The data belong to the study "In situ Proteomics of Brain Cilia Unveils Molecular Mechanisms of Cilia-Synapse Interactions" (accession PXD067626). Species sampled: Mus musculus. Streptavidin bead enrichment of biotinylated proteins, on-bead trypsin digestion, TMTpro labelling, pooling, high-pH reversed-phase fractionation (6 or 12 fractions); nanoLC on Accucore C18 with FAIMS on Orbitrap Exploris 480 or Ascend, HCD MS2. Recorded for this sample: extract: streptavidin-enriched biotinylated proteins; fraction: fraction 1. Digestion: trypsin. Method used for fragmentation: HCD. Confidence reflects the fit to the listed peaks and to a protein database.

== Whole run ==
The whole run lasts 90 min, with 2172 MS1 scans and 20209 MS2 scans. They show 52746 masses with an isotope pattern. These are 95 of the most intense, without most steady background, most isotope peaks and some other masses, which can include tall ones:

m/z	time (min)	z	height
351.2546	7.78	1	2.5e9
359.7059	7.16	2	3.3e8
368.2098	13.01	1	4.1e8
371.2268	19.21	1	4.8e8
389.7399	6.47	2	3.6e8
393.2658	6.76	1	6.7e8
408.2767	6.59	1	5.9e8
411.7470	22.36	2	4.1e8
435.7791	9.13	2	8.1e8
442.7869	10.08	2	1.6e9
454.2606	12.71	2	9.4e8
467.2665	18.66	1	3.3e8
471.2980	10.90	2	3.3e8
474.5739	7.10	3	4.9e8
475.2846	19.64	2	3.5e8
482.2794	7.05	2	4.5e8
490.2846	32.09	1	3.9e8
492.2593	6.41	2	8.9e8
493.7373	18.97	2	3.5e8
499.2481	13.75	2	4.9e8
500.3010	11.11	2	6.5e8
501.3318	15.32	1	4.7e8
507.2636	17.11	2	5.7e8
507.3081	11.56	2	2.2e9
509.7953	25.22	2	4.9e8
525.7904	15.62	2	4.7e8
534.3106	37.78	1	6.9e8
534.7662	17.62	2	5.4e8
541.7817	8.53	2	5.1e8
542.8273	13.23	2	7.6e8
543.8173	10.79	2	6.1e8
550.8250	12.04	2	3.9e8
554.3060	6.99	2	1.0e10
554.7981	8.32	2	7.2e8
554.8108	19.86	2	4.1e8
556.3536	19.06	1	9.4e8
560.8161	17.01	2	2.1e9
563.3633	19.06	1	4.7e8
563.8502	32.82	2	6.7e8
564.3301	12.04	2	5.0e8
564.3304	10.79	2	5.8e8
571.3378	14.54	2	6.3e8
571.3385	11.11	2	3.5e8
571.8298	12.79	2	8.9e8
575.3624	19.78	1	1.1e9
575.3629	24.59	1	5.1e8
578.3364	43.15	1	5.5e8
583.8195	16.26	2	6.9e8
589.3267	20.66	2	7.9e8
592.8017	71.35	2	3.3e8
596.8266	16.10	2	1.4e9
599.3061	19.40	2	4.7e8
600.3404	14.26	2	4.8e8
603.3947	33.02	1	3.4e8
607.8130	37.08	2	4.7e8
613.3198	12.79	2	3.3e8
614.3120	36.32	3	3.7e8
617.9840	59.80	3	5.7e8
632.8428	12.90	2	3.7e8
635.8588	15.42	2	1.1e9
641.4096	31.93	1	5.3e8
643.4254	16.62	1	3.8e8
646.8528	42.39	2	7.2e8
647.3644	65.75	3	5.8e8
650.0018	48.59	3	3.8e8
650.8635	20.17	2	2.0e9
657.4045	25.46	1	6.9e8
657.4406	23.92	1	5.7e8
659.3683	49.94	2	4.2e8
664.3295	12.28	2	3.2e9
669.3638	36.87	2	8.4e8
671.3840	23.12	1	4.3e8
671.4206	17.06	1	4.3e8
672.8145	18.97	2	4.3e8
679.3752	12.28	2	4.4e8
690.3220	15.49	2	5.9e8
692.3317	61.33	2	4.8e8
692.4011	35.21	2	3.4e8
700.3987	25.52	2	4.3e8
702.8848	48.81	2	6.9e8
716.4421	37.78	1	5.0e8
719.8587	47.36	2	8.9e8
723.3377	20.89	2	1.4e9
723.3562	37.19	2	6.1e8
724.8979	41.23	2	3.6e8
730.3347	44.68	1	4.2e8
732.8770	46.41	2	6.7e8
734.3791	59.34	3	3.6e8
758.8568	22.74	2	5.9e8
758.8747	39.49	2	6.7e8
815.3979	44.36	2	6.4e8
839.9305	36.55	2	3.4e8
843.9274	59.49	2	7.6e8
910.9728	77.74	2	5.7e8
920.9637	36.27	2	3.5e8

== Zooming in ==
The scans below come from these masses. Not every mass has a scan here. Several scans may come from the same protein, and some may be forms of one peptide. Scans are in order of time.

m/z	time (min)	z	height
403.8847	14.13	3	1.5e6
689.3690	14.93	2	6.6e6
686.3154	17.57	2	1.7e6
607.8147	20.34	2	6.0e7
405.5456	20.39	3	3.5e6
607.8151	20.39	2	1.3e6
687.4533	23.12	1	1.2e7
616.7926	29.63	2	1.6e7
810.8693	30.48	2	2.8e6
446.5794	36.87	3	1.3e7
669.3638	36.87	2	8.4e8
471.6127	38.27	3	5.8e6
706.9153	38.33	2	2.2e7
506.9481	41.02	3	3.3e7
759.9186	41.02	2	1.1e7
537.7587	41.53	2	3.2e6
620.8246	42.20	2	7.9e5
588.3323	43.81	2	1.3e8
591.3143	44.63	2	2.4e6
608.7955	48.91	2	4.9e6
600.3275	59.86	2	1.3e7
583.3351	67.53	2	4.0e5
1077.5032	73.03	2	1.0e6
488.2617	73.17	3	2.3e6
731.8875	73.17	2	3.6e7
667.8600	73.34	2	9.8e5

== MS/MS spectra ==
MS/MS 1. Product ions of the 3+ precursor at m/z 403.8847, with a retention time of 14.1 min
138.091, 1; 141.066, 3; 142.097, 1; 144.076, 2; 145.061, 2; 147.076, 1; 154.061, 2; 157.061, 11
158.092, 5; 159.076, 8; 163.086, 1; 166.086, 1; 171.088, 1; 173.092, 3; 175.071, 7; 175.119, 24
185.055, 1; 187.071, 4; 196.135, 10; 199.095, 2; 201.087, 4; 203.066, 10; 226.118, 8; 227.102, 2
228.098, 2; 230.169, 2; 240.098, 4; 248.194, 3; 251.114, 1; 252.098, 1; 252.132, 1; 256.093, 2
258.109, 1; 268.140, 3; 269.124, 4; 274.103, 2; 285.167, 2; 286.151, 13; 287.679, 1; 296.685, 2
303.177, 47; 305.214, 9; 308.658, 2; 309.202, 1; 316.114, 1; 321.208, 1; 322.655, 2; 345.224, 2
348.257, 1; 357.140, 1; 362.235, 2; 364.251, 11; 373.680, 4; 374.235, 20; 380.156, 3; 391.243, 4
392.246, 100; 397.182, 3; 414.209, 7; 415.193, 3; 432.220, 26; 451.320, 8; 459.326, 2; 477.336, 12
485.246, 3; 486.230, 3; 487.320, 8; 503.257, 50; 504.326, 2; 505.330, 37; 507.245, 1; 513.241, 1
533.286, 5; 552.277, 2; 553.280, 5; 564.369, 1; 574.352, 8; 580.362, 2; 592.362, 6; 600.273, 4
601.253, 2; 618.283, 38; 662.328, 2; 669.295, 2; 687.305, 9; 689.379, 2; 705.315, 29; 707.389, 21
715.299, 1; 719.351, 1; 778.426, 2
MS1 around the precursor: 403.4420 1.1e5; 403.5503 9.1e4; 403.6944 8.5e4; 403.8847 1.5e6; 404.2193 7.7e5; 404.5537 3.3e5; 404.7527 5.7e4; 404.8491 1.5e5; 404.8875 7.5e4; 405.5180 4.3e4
Peaks accounted for: [(175.119, "y1"), (303.177, "y2"), (432.220, "y3"), (503.257, "y4"), (252.132, "y4++"), (618.283, "y5"), (705.315, "y6"), (392.246, "b1"), (505.330, "b2"), (592.362, "b3"), (707.389, "b4"), (778.426, "b5"), (158.092, "y1-NH3"), (285.167, "y2-H2O"), (286.151, "y2-NH3"), (414.209, "y3-H2O"), (415.193, "y3-NH3"), (485.246, "y4-H2O"), (486.230, "y4-NH3"), (600.273, "y5-H2O"), (601.253, "y5-NH3"), (687.305, "y6-H2O"), (487.320, "b2-H2O"), (574.352, "b3-H2O"), (689.379, "b4-H2O"), (364.251, "a1"), (477.336, "a2"), (564.369, "a3"), (159.076, "int DA-CO"), (173.092, "int AE-CO"), (175.071, "int SD-CO"), (185.055, "int SD-H2O"), (187.071, "int DA"), (201.087, "int AE"), (203.066, "int SD"), (240.098, "int EQ-H2O"), (256.093, "int SDA-H2O"), (258.109, "int EQ"), (274.103, "int SDA"), (316.114, "int DAE"), (305.214, "intact tag")]
Assignment: [+304.2071]-SISDAEQR [99%]
Source protein: Keratin, type II cytoskeletal 1 (KRT1, P04264, Homo sapiens) (or a close relative), a common contaminant

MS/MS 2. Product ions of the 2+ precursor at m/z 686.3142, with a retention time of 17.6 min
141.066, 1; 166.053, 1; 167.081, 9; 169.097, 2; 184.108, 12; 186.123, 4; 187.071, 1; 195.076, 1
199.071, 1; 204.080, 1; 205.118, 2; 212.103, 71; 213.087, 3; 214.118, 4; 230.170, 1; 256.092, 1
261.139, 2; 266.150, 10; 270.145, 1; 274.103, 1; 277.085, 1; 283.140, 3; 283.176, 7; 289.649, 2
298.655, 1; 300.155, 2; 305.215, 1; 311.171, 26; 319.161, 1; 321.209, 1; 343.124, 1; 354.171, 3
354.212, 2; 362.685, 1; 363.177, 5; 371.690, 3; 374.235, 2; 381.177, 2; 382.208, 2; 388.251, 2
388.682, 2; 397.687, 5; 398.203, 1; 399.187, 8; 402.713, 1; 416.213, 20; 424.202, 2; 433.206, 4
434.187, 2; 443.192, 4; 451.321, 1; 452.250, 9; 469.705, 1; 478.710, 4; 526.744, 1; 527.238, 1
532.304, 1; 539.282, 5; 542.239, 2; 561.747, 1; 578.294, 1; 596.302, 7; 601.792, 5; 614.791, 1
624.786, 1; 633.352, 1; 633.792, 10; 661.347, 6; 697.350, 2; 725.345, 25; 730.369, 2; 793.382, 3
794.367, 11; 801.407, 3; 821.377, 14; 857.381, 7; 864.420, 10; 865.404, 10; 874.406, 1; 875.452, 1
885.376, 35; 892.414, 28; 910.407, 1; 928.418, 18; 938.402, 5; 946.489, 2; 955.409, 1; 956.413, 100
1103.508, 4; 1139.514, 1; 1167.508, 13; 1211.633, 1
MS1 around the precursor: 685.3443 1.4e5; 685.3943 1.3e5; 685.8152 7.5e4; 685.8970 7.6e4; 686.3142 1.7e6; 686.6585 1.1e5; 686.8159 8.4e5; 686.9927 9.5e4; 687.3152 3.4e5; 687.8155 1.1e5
Peaks accounted for: [(205.118, "y2"), (319.161, "y3"), (416.213, "y4"), (452.250, "b1"), (539.282, "b2"), (596.302, "b3"), (725.345, "b4"), (885.376, "b5"), (956.413, "b6"), (1167.508, "b8"), (398.203, "y4-H2O"), (399.187, "y4-NH3"), (532.304, "b3-CH4SO"), (578.294, "b3-H2O"), (661.347, "b4-CH4SO"), (821.377, "b5-CH4SO"), (892.414, "b6-CH4SO"), (938.402, "b6-H2O"), (1103.508, "b8-CH4SO"), (697.350, "a4"), (857.381, "a5"), (928.418, "a6"), (1139.514, "a8"), (256.092, "int SGE-H2O"), (274.103, "int SGE"), (283.140, "int APN"), (311.171, "int PNV"), (382.208, "int APNV"), (305.215, "intact tag")]
Assignment: [+304.2071]-M[+15.9949]SGEC[+57.0215]APNVS [99%]
Source protein: Keratin, type II cytoskeletal 1 (KRT1, P04264, Homo sapiens) (or a close relative), a common contaminant

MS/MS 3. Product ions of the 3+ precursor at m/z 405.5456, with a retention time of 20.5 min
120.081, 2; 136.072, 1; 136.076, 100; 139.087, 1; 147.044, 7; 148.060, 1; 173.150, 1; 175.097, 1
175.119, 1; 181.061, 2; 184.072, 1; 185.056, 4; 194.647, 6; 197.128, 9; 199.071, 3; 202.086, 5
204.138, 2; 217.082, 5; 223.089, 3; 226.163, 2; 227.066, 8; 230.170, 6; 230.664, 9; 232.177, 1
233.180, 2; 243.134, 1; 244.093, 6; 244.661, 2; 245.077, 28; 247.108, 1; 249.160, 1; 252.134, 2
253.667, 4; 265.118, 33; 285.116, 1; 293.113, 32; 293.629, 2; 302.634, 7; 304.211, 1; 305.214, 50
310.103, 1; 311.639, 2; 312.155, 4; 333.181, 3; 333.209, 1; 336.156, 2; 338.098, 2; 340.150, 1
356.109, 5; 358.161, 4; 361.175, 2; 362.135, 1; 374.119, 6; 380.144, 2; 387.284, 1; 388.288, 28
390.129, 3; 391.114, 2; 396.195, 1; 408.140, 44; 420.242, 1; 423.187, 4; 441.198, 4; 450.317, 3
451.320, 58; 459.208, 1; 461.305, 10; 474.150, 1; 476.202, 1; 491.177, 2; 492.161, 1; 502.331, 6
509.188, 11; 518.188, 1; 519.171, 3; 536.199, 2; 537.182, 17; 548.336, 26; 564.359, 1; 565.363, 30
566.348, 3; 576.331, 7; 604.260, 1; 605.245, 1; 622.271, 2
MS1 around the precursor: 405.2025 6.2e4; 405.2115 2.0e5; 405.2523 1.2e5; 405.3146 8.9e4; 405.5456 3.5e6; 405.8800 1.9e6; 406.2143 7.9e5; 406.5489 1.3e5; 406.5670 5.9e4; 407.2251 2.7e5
Peaks accounted for: [(451.320, "y1"), (226.163, "y1++"), (565.363, "y2"), (293.113, "b2"), (408.140, "b3"), (537.182, "b4"), (548.336, "y2-NH3"), (390.129, "b3-H2O"), (519.171, "b4-H2O"), (265.118, "a2"), (380.144, "a3"), (509.188, "a4"), (217.082, "int ED-CO"), (227.066, "int ED-H2O"), (243.134, "int EI"), (245.077, "int ED"), (340.150, "int DEI-H2O"), (356.109, "int EDE-H2O"), (358.161, "int DEI"), (374.119, "int EDE"), (136.076, "immonium Y"), (305.214, "intact tag")]
Assignment: YEDEINK[+304.2071] [95%]
Source protein: Keratin, type II cytoskeletal 1 (KRT1, P04264, Homo sapiens) (or a close relative), a common contaminant

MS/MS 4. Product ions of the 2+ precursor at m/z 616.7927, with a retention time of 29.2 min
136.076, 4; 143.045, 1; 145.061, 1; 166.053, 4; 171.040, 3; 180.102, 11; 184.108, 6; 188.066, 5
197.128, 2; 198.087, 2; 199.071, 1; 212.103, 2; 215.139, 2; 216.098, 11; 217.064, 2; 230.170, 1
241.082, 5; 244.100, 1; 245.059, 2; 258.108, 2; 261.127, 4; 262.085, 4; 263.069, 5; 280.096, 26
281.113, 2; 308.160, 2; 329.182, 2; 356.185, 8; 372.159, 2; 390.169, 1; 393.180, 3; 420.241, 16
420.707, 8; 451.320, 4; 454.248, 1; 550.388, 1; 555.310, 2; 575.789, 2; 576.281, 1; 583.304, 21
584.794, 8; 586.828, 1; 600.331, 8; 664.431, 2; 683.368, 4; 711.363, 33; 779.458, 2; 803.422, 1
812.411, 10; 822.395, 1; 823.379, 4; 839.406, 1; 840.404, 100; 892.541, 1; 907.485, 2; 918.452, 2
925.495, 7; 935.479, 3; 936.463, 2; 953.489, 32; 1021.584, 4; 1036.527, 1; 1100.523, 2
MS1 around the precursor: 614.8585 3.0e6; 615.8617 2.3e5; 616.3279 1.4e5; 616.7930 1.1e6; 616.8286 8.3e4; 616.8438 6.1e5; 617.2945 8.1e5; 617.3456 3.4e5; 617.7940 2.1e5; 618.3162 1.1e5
Peaks accounted for: [(280.096, "y2"), (393.180, "y3"), (420.241, "b1"), (583.304, "b2"), (711.363, "b3"), (840.404, "b4"), (953.489, "b5"), (1100.523, "b6"), (216.098, "y2-CH4SO"), (262.085, "y2-H2O"), (263.069, "y2-NH3"), (329.182, "y3-CH4SO"), (822.395, "b4-H2O"), (823.379, "b4-NH3"), (935.479, "b5-H2O"), (936.463, "b5-NH3"), (1036.527, "b6-CH4SO"), (555.310, "a2"), (683.368, "a3"), (812.411, "a4"), (925.495, "a5"), (584.794, "precursor-CH4SO++"), (258.108, "int QE"), (261.127, "int LM[+15.9949]"), (372.159, "int ELM[+15.9949]-H2O"), (390.169, "int ELM[+15.9949]"), (136.076, "immonium Y")]
Assignment: [+304.2071]-DYQELM[+15.9949]N [99%]
Source protein: Keratin, type II cytoskeletal 1 (KRT1, P04264, Homo sapiens) (or a close relative), a common contaminant

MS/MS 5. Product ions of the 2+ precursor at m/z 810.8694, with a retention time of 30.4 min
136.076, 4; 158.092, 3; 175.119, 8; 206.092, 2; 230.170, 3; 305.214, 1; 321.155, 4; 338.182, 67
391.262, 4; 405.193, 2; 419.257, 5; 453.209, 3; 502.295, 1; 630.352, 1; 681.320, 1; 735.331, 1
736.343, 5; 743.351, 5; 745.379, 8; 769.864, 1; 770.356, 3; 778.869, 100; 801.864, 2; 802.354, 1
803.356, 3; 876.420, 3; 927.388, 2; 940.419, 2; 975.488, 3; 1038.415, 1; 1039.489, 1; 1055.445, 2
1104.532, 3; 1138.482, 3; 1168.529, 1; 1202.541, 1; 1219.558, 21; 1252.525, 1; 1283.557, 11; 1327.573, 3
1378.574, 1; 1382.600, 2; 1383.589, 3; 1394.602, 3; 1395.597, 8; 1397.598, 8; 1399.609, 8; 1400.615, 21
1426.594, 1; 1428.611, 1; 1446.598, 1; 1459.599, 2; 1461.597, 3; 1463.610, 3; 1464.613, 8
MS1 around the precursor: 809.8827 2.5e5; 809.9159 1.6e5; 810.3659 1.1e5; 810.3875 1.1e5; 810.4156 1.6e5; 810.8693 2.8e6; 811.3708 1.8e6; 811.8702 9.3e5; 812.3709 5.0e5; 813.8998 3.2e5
Peaks accounted for: [(175.119, "y1"), (338.182, "y2"), (453.209, "y3"), (681.320, "y5"), (927.388, "y7"), (1055.445, "y8"), (419.257, "b1"), (940.419, "b5"), (1039.489, "b6"), (1168.529, "b7"), (1283.557, "b8"), (158.092, "y1-NH3"), (321.155, "y2-NH3"), (1038.415, "y8-NH3"), (1138.482, "y9-CH4SO"), (502.295, "b2-CH4SO"), (630.352, "b3-CH4SO"), (745.379, "b4-CH4SO"), (876.420, "b5-CH4SO"), (975.488, "b6-CH4SO"), (1104.532, "b7-CH4SO"), (1219.558, "b8-CH4SO"), (1428.611, "b9-H2O"), (391.262, "a1"), (778.869, "precursor-CH4SO++"), (801.864, "precursor-H2O++"), (802.354, "precursor-NH3++"), (136.076, "immonium Y"), (305.214, "intact tag")]
Assignment: [+304.2071]-NM[+15.9949]QDMVEDYR [99%]
Source protein: Keratin, type II cytoskeletal 1 (KRT1, P04264, Homo sapiens) (or a close relative), a common contaminant

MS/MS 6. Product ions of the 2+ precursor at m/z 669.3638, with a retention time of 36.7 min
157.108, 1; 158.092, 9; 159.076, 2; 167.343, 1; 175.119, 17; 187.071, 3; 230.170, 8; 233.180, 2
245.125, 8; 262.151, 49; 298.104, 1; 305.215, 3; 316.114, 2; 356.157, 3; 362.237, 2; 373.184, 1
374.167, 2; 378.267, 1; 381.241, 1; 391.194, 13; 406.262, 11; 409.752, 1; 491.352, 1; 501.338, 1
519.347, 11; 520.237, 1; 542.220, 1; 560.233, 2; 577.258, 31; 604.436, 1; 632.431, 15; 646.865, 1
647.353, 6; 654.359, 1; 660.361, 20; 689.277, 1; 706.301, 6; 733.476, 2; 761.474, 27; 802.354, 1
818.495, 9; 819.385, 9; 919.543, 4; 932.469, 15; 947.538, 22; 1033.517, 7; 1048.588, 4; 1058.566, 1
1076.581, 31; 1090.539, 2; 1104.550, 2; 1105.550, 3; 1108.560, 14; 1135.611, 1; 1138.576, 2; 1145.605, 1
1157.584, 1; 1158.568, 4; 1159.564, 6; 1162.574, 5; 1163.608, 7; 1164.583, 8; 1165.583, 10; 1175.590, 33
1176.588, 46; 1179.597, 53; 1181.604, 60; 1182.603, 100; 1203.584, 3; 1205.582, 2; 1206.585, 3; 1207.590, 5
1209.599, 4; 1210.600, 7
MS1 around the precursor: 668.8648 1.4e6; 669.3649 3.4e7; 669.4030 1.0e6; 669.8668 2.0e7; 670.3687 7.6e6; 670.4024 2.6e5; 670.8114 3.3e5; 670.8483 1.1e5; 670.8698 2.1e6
Peaks accounted for: [(175.119, "y1"), (262.151, "y2"), (391.194, "y3"), (520.237, "y4"), (577.258, "y5"), (706.301, "y6"), (819.385, "y7"), (932.469, "y8"), (406.262, "b1"), (519.347, "b2"), (632.431, "b3"), (761.474, "b4"), (818.495, "b5"), (947.538, "b6"), (1076.581, "b7"), (1163.608, "b8"), (157.108, "y1-H2O"), (158.092, "y1-NH3"), (245.125, "y2-NH3"), (373.184, "y3-H2O"), (374.167, "y3-NH3"), (560.233, "y5-NH3"), (689.277, "y6-NH3"), (802.354, "y7-NH3"), (501.338, "b2-H2O"), (1058.566, "b7-H2O"), (1145.605, "b8-H2O"), (378.267, "a1"), (491.352, "a2"), (604.436, "a3"), (733.476, "a4"), (919.543, "a6"), (1048.588, "a7"), (1135.611, "a8"), (660.361, "precursor-H2O++"), (159.076, "int EG-CO"), (187.071, "int EG"), (298.104, "int EGE-H2O"), (316.114, "int EGE"), (305.215, "intact tag")]
Assignment: [+304.2071]-TLLEGEESR [99%]
Source protein: Keratin, type II cytoskeletal 1 (KRT1, P04264, Homo sapiens) (or a close relative), a common contaminant

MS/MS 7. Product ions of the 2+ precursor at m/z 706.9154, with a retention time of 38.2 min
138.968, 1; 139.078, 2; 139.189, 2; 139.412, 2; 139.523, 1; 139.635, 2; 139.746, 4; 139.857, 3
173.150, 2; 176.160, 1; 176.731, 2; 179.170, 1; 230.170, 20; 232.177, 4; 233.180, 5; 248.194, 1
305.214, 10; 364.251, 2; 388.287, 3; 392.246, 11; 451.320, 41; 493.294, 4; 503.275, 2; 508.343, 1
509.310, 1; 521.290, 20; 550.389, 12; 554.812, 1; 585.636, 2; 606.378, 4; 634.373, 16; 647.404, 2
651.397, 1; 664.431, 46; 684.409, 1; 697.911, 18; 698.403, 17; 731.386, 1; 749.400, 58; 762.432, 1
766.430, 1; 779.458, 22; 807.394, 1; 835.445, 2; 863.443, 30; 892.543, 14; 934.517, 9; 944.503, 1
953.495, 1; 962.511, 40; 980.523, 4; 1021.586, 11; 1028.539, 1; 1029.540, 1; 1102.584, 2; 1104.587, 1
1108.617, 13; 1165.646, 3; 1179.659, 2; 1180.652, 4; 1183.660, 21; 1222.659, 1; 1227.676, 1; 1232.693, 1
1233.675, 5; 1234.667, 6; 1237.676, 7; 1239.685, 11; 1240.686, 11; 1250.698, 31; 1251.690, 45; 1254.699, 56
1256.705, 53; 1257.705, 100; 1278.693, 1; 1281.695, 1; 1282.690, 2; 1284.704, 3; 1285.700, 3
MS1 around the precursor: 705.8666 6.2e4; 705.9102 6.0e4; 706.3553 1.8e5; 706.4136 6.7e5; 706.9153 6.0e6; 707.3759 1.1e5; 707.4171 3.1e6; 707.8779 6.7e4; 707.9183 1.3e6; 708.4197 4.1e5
Peaks accounted for: [(451.320, "y1"), (550.389, "y2"), (664.431, "y3"), (779.458, "y4"), (892.543, "y5"), (1021.586, "y6"), (392.246, "b1"), (521.290, "b2"), (634.373, "b3"), (749.400, "b4"), (863.443, "b5"), (962.511, "b6"), (647.404, "y3-NH3"), (762.432, "y4-NH3"), (503.275, "b2-H2O"), (731.386, "b4-H2O"), (944.503, "b6-H2O"), (364.251, "a1"), (493.294, "a2"), (606.378, "a3"), (835.445, "a5"), (934.517, "a6"), (697.911, "precursor-H2O++"), (698.403, "precursor-NH3++"), (305.214, "intact tag")]
Assignment: [+304.2071]-SEIDNVK[+304.2071] [99%]
Source protein: Keratin, type II cytoskeletal 1 (KRT1, P04264, Homo sapiens) (or a close relative), a common contaminant

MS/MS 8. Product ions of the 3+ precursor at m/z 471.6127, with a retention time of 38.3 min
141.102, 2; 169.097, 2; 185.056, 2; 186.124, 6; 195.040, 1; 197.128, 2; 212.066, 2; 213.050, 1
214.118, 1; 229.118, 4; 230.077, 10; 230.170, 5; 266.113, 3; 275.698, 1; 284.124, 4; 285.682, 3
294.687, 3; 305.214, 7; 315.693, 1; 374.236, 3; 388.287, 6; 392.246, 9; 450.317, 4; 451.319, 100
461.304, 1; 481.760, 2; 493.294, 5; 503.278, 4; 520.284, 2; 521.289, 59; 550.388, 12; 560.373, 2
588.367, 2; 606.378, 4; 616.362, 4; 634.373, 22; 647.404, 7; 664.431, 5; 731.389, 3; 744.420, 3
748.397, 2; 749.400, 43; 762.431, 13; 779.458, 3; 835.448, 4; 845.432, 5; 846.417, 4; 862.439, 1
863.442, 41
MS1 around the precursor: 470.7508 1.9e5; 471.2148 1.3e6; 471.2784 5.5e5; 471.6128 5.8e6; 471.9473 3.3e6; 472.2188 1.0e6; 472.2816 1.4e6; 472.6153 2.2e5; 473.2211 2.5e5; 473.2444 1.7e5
The same neutral mass as scan 7, in a different charge state and at about the same time. Recurring here: that scan's b2, b3, b4, b5, y1, y2, y3 and y4.
Peaks accounted for: [(451.319, "y1"), (550.388, "y2"), (275.698, "y2++"), (664.431, "y3"), (779.458, "y4"), (392.246, "b1"), (521.289, "b2"), (634.373, "b3"), (749.400, "b4"), (863.442, "b5"), (647.404, "y3-NH3"), (762.431, "y4-NH3"), (503.278, "b2-H2O"), (616.362, "b3-H2O"), (731.389, "b4-H2O"), (845.432, "b5-H2O"), (846.417, "b5-NH3"), (493.294, "a2"), (606.378, "a3"), (835.448, "a5"), (186.124, "int NV-CO"), (214.118, "int NV"), (229.118, "int ID"), (230.077, "int DN"), (305.214, "intact tag")]
Assignment: [+304.2071]-SEIDNVK[+304.2071] [99%]
Source protein: Keratin, type II cytoskeletal 1 (KRT1, P04264, Homo sapiens) (or a close relative), a common contaminant

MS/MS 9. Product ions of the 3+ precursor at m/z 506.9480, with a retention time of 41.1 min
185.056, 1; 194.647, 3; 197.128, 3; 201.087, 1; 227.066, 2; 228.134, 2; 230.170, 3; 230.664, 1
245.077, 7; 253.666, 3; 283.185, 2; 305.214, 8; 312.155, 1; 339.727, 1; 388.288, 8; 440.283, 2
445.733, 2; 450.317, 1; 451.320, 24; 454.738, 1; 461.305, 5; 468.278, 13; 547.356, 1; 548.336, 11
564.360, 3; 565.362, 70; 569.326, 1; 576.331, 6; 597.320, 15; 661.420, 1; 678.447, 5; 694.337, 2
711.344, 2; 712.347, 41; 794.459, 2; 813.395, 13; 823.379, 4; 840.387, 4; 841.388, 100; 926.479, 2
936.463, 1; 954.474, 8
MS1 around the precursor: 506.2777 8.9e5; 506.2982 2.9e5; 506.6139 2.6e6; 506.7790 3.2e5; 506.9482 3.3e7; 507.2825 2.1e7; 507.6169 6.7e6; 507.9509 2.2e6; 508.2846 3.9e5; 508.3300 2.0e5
Against scan 3, the neutral mass is about 304.21 Da heavier. Recurring here: scan 3's y1 and y2. Moved by the same mass: that scan's b2 to 597.320, b3 to 712.347, b4 to 841.388.
Peaks accounted for: [(451.320, "y1"), (565.362, "y2"), (283.185, "y2++"), (678.447, "y3"), (339.727, "y3++"), (468.278, "b1"), (597.320, "b2"), (712.347, "b3"), (841.388, "b4"), (954.474, "b5"), (547.356, "y2-H2O"), (548.336, "y2-NH3"), (661.420, "y3-NH3"), (694.337, "b3-H2O"), (823.379, "b4-H2O"), (936.463, "b5-H2O"), (440.283, "a1"), (569.326, "a2"), (813.395, "a4"), (926.479, "a5"), (227.066, "int ED-H2O"), (228.134, "int IN"), (245.077, "int ED"), (305.214, "intact tag")]
Assignment: [+304.2071]-YEDEINK[+304.2071] [99%]
Source protein: Keratin, type II cytoskeletal 1 (KRT1, P04264, Homo sapiens) (or a close relative), a common contaminant

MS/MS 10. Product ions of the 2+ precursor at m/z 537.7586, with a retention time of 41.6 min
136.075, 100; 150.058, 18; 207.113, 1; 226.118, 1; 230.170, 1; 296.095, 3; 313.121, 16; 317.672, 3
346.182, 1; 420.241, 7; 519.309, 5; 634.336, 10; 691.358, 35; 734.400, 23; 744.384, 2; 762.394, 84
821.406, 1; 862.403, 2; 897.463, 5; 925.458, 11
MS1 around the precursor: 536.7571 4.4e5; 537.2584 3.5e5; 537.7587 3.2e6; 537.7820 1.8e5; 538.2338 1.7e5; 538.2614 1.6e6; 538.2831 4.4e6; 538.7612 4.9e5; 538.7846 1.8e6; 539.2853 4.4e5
Peaks accounted for: [(150.058, "y1"), (313.121, "y2"), (420.241, "b1"), (519.309, "b2"), (634.336, "b3"), (691.358, "b4"), (762.394, "b5"), (925.458, "b6"), (744.384, "b5-H2O"), (734.400, "a5"), (897.463, "a6"), (136.075, "immonium Y")]
Assignment: [+304.2071]-DVDGAYM [99%]
Source protein: Keratin, type II cytoskeletal 1 (KRT1, P04264, Homo sapiens) (or a close relative), a common contaminant

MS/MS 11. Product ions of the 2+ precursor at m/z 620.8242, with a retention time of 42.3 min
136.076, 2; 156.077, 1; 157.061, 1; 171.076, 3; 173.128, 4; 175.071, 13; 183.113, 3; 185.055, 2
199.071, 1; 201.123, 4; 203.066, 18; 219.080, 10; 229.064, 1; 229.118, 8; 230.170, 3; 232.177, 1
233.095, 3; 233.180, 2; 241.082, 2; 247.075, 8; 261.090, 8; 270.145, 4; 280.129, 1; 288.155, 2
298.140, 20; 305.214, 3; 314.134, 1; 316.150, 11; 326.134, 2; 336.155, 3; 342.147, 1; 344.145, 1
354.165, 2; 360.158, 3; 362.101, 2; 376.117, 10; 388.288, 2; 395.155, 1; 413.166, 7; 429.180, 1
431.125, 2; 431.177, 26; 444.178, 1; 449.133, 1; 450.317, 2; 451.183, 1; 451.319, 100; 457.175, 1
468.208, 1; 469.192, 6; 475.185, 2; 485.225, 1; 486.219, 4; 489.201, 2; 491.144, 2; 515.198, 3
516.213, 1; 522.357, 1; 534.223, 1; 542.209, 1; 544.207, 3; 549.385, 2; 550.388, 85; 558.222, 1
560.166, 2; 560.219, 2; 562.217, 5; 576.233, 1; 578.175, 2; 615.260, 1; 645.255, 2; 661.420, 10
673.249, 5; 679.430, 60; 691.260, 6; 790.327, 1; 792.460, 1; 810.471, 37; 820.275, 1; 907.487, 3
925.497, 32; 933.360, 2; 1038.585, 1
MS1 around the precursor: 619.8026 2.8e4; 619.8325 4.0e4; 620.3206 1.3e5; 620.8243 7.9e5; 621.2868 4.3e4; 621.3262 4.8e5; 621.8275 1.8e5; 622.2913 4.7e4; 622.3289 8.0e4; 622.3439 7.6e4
Peaks accounted for: [(451.319, "y1"), (550.388, "y2"), (679.430, "y3"), (810.471, "y4"), (925.497, "y5"), (1038.585, "y6"), (203.066, "b2"), (316.150, "b3"), (431.177, "b4"), (562.217, "b5"), (691.260, "b6"), (790.327, "b7"), (661.420, "y3-H2O"), (792.460, "y4-H2O"), (907.487, "y5-H2O"), (185.055, "b2-H2O"), (298.140, "b3-H2O"), (413.166, "b4-H2O"), (544.207, "b5-H2O"), (673.249, "b6-H2O"), (175.071, "a2"), (288.155, "a3"), (534.223, "a5"), (173.128, "int SL-CO"), (183.113, "int SL-H2O"), (201.123, "int SL"), (219.080, "int DM-CO"), (229.118, "int LD"), (233.095, "int ME-CO"), (247.075, "int DM"), (261.090, "int ME"), (360.158, "int LDM"), (376.117, "int DME"), (475.185, "int DMEV"), (489.201, "int LDME"), (305.214, "intact tag")]
Assignment: DSLDMEVK[+304.2071] [99%]
Source protein: Endophilin-A1 (Sh3gl2, Q62420)

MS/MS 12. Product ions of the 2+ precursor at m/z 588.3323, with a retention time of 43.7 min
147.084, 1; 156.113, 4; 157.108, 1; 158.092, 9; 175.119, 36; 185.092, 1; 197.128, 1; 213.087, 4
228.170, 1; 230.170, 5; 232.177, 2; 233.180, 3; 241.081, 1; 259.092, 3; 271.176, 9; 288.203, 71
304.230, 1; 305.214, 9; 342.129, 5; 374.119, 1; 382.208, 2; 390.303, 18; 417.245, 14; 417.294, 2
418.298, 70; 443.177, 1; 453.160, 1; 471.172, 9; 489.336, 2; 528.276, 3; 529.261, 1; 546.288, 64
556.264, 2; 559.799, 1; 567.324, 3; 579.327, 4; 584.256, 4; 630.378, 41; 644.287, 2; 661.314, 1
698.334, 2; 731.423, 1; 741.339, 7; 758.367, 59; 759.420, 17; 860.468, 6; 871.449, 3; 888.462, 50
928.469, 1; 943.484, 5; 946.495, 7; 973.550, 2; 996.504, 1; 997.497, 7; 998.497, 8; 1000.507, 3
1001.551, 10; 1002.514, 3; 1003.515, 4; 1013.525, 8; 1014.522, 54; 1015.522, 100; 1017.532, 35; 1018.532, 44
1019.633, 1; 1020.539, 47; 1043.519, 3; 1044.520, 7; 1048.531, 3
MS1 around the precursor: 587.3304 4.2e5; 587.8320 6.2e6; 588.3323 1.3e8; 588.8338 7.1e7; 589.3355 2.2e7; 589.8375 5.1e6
Peaks accounted for: [(175.119, "y1"), (288.203, "y2"), (417.245, "y3"), (546.288, "y4"), (661.314, "y5"), (758.367, "y6"), (418.298, "b1"), (630.378, "b3"), (759.420, "b4"), (888.462, "b5"), (1001.551, "b6"), (157.108, "y1-H2O"), (158.092, "y1-NH3"), (271.176, "y2-NH3"), (528.276, "y4-H2O"), (529.261, "y4-NH3"), (644.287, "y5-NH3"), (741.339, "y6-NH3"), (390.303, "a1"), (731.423, "a4"), (860.468, "a5"), (973.550, "a6"), (579.327, "precursor-H2O++"), (185.092, "int PD-CO"), (213.087, "int PD"), (241.081, "int EE-H2O"), (259.092, "int EE"), (342.129, "int PDE"), (374.119, "int DEE"), (471.172, "int PDEE"), (584.256, "int PDEEL"), (305.214, "intact tag")]
Assignment: [+304.2071]-IPDEELR [99%]
Source protein: Endophilin-A1 (Sh3gl2, Q62420) (or a close relative)

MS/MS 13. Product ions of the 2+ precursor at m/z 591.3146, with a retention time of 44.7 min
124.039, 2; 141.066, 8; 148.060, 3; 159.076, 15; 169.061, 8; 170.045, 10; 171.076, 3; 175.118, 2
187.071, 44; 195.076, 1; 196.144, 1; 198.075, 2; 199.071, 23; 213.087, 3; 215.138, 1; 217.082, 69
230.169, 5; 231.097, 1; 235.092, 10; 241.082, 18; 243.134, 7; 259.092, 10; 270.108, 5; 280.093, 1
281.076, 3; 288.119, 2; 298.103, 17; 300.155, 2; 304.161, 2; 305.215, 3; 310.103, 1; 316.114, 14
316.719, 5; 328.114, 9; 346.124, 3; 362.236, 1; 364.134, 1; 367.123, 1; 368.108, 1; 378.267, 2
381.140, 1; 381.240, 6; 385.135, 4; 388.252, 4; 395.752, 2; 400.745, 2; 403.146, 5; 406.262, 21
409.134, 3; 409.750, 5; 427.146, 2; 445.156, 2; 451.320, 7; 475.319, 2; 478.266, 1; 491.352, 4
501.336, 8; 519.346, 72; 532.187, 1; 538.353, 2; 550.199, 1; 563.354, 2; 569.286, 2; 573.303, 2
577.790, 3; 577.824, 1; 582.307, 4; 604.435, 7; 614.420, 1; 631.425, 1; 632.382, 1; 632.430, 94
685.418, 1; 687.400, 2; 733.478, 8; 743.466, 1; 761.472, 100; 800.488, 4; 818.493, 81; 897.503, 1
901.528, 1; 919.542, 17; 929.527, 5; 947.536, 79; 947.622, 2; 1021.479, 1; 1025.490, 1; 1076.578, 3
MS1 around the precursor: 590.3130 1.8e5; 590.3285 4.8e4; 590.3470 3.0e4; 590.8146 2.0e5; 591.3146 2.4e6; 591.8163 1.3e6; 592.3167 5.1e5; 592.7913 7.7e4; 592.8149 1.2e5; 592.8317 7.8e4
Relative to scan 6, the neutral mass is about 156.10 Da lighter. The peaks in common include that scan's b1, b2, b3, b4, b5, b6 and b7. Shifted by that mass: that scan's y3 to 235.092 (y2 here), y4 to 364.134 (y3 here), y6 to 550.199 (y5 here).
Peaks accounted for: [(235.092, "y2"), (364.134, "y3"), (550.199, "y5"), (406.262, "b1"), (519.346, "b2"), (632.430, "b3"), (761.472, "b4"), (818.493, "b5"), (947.536, "b6"), (1076.578, "b7"), (217.082, "y2-H2O"), (346.124, "y3-H2O"), (403.146, "y4-H2O"), (532.187, "y5-H2O"), (501.336, "b2-H2O"), (614.420, "b3-H2O"), (743.466, "b4-H2O"), (800.488, "b5-H2O"), (929.527, "b6-H2O"), (378.267, "a1"), (491.352, "a2"), (604.435, "a3"), (733.478, "a4"), (919.542, "a6"), (582.307, "precursor-H2O++"), (159.076, "int EG-CO"), (169.061, "int EG-H2O"), (187.071, "int EG"), (215.138, "int LE-CO"), (231.097, "int EE-CO"), (241.082, "int EE-H2O"), (243.134, "int LE"), (259.092, "int EE"), (298.103, "int EGE-H2O"), (300.155, "int LEG"), (316.114, "int EGE"), (445.156, "int EGEE"), (305.215, "intact tag")]
Assignment: [+304.2071]-TLLEGEES [99%]
Source protein: Keratin, type II cytoskeletal 1 (KRT1, P04264, Homo sapiens) (or a close relative), a common contaminant

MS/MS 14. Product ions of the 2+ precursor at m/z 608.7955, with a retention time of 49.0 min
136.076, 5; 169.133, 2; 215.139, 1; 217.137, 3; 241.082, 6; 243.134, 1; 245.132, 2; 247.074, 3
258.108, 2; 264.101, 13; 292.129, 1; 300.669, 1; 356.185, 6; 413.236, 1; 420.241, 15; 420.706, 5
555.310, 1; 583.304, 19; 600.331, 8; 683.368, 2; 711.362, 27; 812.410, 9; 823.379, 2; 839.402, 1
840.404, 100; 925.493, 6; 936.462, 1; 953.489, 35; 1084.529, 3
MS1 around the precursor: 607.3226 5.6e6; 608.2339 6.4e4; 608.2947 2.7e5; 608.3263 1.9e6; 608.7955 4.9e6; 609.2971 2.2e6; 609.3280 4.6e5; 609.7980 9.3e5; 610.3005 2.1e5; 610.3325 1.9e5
Compared with scan 4, the neutral mass is about 15.99 Da lighter. Shared peaks include scan 4's b1, b2, b3, b4 and b5. Moved by the same mass: scan 4's b6 to 1084.529, y2 to 264.101.
Peaks accounted for: [(264.101, "y2"), (420.241, "b1"), (583.304, "b2"), (711.362, "b3"), (840.404, "b4"), (953.489, "b5"), (1084.529, "b6"), (247.074, "y2-NH3"), (823.379, "b4-NH3"), (936.462, "b5-NH3"), (555.310, "a2"), (683.368, "a3"), (812.410, "a4"), (925.493, "a5"), (215.139, "int EL-CO"), (217.137, "int LM-CO"), (243.134, "int EL"), (245.132, "int LM"), (258.108, "int QE"), (292.129, "int YQ"), (136.076, "immonium Y")]
Assignment: [+304.2071]-DYQELMN [99%]
Source protein: Keratin, type II cytoskeletal 1 (KRT1, P04264, Homo sapiens) (or a close relative), a common contaminant

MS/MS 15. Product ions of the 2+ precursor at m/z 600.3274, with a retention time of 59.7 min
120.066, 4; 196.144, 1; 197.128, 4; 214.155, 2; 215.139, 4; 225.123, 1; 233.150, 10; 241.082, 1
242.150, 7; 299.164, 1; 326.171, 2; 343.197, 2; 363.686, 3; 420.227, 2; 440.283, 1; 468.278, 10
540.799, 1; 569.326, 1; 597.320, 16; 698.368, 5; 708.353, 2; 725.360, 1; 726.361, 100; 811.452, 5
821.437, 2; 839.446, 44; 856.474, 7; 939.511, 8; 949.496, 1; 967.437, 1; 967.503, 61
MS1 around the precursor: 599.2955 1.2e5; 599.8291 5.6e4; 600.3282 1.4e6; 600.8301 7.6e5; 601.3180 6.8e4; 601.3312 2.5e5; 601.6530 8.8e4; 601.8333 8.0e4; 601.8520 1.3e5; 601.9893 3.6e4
Peaks accounted for: [(120.066, "y1"), (233.150, "y2"), (468.278, "b1"), (597.320, "b2"), (726.361, "b3"), (839.446, "b4"), (967.503, "b5"), (215.139, "y2-H2O"), (343.197, "y3-H2O"), (708.353, "b3-H2O"), (821.437, "b4-H2O"), (949.496, "b5-H2O"), (440.283, "a1"), (569.326, "a2"), (698.368, "a3"), (811.452, "a4"), (939.511, "a5"), (214.155, "int LQ-CO"), (242.150, "int LQ")]
Assignment: [+304.2071]-YEELQIT [99%]
Source protein: Keratin, type II cytoskeletal 1 (KRT1, P04264, Homo sapiens) (or a close relative), a common contaminant

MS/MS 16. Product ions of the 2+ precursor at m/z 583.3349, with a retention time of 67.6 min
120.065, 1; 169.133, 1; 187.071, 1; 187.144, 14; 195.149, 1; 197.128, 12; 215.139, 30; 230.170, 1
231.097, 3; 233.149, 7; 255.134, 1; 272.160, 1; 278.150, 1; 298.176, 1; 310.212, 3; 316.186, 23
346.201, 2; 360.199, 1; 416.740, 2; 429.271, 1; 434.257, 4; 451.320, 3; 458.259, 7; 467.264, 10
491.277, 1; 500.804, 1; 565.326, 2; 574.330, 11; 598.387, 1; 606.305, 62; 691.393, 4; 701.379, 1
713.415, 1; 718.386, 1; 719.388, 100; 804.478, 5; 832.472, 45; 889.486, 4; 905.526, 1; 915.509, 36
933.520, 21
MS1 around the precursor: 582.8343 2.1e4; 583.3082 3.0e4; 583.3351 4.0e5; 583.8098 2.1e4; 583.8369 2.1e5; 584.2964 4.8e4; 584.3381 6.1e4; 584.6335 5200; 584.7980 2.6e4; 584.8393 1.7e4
Peaks accounted for: [(120.065, "y1"), (233.149, "y2"), (434.257, "b1"), (491.277, "b2"), (606.305, "b3"), (719.388, "b4"), (832.472, "b5"), (933.520, "b6"), (215.139, "y2-H2O"), (316.186, "y3-H2O"), (429.271, "y4-H2O"), (701.379, "b4-H2O"), (915.509, "b6-H2O"), (691.393, "a4"), (804.478, "a5"), (905.526, "a6"), (574.330, "precursor-H2O++")]
Assignment: [+304.2071]-EGDIITLT [85%]; else [+304.2071]-EGDLITLT [15%]
Mass alone cannot separate the I and L versions.
Source protein: Endophilin-A1 (Sh3gl2, Q62420) (or a close relative)

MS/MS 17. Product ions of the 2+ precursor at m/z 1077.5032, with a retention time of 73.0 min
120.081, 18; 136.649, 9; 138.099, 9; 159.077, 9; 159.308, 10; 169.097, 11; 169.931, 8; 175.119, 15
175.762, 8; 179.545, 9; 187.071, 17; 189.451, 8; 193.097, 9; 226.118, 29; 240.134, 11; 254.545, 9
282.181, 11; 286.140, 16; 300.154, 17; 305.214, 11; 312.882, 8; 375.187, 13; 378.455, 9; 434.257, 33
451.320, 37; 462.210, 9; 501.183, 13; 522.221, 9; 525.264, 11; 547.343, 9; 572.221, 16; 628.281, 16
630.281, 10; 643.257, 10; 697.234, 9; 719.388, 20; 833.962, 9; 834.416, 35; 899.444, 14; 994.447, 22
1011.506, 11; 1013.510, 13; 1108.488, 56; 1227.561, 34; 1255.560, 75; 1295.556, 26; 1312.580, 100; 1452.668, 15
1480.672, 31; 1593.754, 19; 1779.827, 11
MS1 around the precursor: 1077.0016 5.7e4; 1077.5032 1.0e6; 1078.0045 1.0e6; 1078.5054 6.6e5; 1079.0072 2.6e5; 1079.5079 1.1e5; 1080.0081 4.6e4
Peaks accounted for: [(375.187, "y4"), (899.444, "y10"), (434.257, "b1"), (547.343, "b2"), (719.388, "b4"), (834.416, "b5"), (994.447, "b6"), (1108.488, "b7"), (1255.560, "b8"), (1312.580, "b9"), (1480.672, "b11"), (1593.754, "b12"), (1779.827, "b14"), (1295.556, "b9-NH3"), (1227.561, "a8"), (1452.668, "a11"), (159.077, "int GE-CO"), (169.097, "int PA"), (187.071, "int GE"), (226.118, "int GPA"), (282.181, "int PAL"), (286.140, "int LGD"), (300.154, "int LGE"), (120.081, "immonium F"), (305.214, "intact tag")]
Assignment: [+304.2071]-ELGDDC[+57.0215]NFGPALGEVGEA [99%]
Source protein: Endophilin-A1 (Sh3gl2, Q62420)

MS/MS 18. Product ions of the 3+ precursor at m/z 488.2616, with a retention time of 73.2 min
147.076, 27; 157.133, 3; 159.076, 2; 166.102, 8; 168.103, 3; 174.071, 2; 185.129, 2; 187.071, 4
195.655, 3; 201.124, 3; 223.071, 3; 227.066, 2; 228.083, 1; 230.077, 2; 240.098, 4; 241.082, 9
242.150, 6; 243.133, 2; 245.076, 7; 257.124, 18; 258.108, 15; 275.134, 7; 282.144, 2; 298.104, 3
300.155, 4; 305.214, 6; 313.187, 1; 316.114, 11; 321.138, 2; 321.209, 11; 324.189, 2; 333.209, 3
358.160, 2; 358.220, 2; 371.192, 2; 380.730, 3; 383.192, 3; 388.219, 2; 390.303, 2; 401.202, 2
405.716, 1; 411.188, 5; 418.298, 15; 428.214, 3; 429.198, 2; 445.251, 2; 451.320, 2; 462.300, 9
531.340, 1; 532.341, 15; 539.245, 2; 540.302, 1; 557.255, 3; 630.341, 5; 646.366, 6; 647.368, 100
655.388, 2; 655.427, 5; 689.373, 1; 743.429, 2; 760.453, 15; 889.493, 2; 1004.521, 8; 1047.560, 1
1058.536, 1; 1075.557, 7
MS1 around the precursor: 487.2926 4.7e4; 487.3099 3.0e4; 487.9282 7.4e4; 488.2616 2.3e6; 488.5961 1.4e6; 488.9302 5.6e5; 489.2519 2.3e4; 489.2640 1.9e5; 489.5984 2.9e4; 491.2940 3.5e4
Peaks accounted for: [(147.076, "y1"), (275.134, "y2"), (388.219, "y3"), (418.298, "b1"), (532.341, "b2"), (647.368, "b3"), (760.453, "b4"), (889.493, "b5"), (1004.521, "b6"), (1075.557, "b7"), (257.124, "y2-H2O"), (258.108, "y2-NH3"), (371.192, "y3-NH3"), (557.255, "y5-NH3"), (630.341, "b3-NH3"), (743.429, "b4-NH3"), (1058.536, "b7-NH3"), (390.303, "a1"), (1047.560, "a7"), (157.133, "int AL-CO"), (159.076, "int DA-CO"), (185.129, "int AL"), (187.071, "int DA"), (227.066, "int ED-H2O"), (230.077, "int ND"), (242.150, "int LQ"), (243.133, "int LE"), (245.076, "int ED"), (298.104, "int EDA-H2O"), (300.155, "int DAL"), (313.187, "int ALQ"), (316.114, "int EDA"), (358.160, "int DLE"), (428.214, "int DALQ"), (429.198, "int LEDA"), (305.214, "intact tag")]
Assignment: [+304.2071]-LNDLEDALQQ [99%]
Source protein: Keratin, type II cytoskeletal 1 (KRT1, P04264, Homo sapiens) (or a close relative), a common contaminant

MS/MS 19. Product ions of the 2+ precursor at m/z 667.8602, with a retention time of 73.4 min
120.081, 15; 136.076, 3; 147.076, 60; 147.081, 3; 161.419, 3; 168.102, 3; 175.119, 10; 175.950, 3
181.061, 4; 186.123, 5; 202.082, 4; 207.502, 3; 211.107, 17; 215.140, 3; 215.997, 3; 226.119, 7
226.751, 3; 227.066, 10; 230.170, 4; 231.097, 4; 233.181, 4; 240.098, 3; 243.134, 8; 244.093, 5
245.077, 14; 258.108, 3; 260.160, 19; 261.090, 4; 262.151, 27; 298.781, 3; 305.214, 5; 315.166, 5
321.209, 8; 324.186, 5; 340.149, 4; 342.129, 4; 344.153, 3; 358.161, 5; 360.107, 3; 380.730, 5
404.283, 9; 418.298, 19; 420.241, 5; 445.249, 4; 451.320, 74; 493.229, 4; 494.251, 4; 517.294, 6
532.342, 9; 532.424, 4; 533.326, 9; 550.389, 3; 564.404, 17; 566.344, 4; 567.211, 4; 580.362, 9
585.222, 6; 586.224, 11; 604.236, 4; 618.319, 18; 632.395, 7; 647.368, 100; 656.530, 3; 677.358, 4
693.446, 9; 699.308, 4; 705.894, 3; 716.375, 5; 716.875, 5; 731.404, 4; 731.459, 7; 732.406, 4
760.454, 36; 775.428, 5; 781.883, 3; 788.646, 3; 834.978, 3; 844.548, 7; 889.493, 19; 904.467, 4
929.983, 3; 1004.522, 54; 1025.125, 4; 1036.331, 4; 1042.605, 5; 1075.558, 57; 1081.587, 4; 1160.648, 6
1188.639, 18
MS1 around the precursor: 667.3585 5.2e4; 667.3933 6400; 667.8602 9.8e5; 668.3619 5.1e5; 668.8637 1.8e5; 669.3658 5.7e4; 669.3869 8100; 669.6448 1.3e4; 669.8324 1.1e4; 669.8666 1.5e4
Against scan 18, this peptide measures about 128.06 Da lighter. Recurring here: scan 18's b1, b2, b3, b4, b5, b6, b7 and y1. Shifted by that mass: that scan's y3 to 260.160 (y2 here).
Peaks accounted for: [(147.076, "y1"), (260.160, "y2"), (418.298, "b1"), (532.342, "b2"), (647.368, "b3"), (760.454, "b4"), (889.493, "b5"), (1004.522, "b6"), (1075.558, "b7"), (1188.639, "b8"), (243.134, "y2-NH3"), (1160.648, "a8"), (227.066, "int ED-H2O"), (245.077, "int ED"), (340.149, "int DLE-H2O"), (358.161, "int DLE"), (305.214, "intact tag")]
Assignment: [+304.2071]-LNDLEDALQ [99%]
Source protein: Keratin, type II cytoskeletal 1 (KRT1, P04264, Homo sapiens) (or a close relative), a common contaminant

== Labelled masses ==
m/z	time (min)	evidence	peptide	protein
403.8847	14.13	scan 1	[+304.2071]-SISDAEQR	KRT1 of Homo sapiens (or a close relative), a contaminant
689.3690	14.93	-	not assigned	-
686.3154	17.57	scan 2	[+304.2071]-M[+15.9949]SGEC[+57.0215]APNVS	KRT1 of Homo sapiens (or a close relative), a contaminant
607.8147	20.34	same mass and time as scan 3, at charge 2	YEDEINK[+304.2071]	KRT1 of Homo sapiens (or a close relative), a contaminant
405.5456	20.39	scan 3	YEDEINK[+304.2071]	KRT1 of Homo sapiens (or a close relative), a contaminant
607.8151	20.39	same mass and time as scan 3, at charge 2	YEDEINK[+304.2071]	KRT1 of Homo sapiens (or a close relative), a contaminant
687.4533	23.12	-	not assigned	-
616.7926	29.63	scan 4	[+304.2071]-DYQELM[+15.9949]N	KRT1 of Homo sapiens (or a close relative), a contaminant
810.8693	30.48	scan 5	[+304.2071]-NM[+15.9949]QDMVEDYR	KRT1 of Homo sapiens (or a close relative), a contaminant
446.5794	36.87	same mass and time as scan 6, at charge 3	[+304.2071]-TLLEGEESR	KRT1 of Homo sapiens (or a close relative), a contaminant
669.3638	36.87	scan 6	[+304.2071]-TLLEGEESR	KRT1 of Homo sapiens (or a close relative), a contaminant
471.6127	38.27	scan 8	[+304.2071]-SEIDNVK[+304.2071]	KRT1 of Homo sapiens (or a close relative), a contaminant
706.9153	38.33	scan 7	[+304.2071]-SEIDNVK[+304.2071]	KRT1 of Homo sapiens (or a close relative), a contaminant
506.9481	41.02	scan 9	[+304.2071]-YEDEINK[+304.2071]	KRT1 of Homo sapiens (or a close relative), a contaminant
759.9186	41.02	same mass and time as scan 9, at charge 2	[+304.2071]-YEDEINK[+304.2071]	KRT1 of Homo sapiens (or a close relative), a contaminant
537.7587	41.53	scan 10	[+304.2071]-DVDGAYM	KRT1 of Homo sapiens (or a close relative), a contaminant
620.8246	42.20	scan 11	DSLDMEVK[+304.2071]	Sh3gl2
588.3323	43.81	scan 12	[+304.2071]-IPDEELR	Sh3gl2 (or a close relative)
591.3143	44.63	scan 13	[+304.2071]-TLLEGEES	KRT1 of Homo sapiens (or a close relative), a contaminant
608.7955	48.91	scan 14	[+304.2071]-DYQELMN	KRT1 of Homo sapiens (or a close relative), a contaminant
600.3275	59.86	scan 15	[+304.2071]-YEELQIT	KRT1 of Homo sapiens (or a close relative), a contaminant
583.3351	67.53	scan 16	[+304.2071]-EGDIITLT	Sh3gl2 (or a close relative)
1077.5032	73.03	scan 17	[+304.2071]-ELGDDC[+57.0215]NFGPALGEVGEA	Sh3gl2
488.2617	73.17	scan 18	[+304.2071]-LNDLEDALQQ	KRT1 of Homo sapiens (or a close relative), a contaminant
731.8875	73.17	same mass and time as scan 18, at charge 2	[+304.2071]-LNDLEDALQQ	KRT1 of Homo sapiens (or a close relative), a contaminant
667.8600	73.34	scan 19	[+304.2071]-LNDLEDALQ	KRT1 of Homo sapiens (or a close relative), a contaminant

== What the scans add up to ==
- Scans 1, 2, 3, 4, 5, 6, 7, 8, 9, 10, 13, 14, 15, 18 and 19: 12 peptides of Keratin, type II cytoskeletal 1 (KRT1, P04264, Homo sapiens), a common contaminant. These scans cover residues 258-267, 270-276, 290-296, 377-383, 410-416, 425-432, 444-453, 464-470 and 484-502 of its 644 residues. 1 of the peptides could also come from a close relative.
- Scans 11, 12, 16 and 17: 4 peptides of Endophilin-A1 (Sh3gl2, Q62420). These scans cover residues 103-120, 129-136, 178-184 and 313-320 of its 352 residues. 2 of the peptides could also come from a close relative.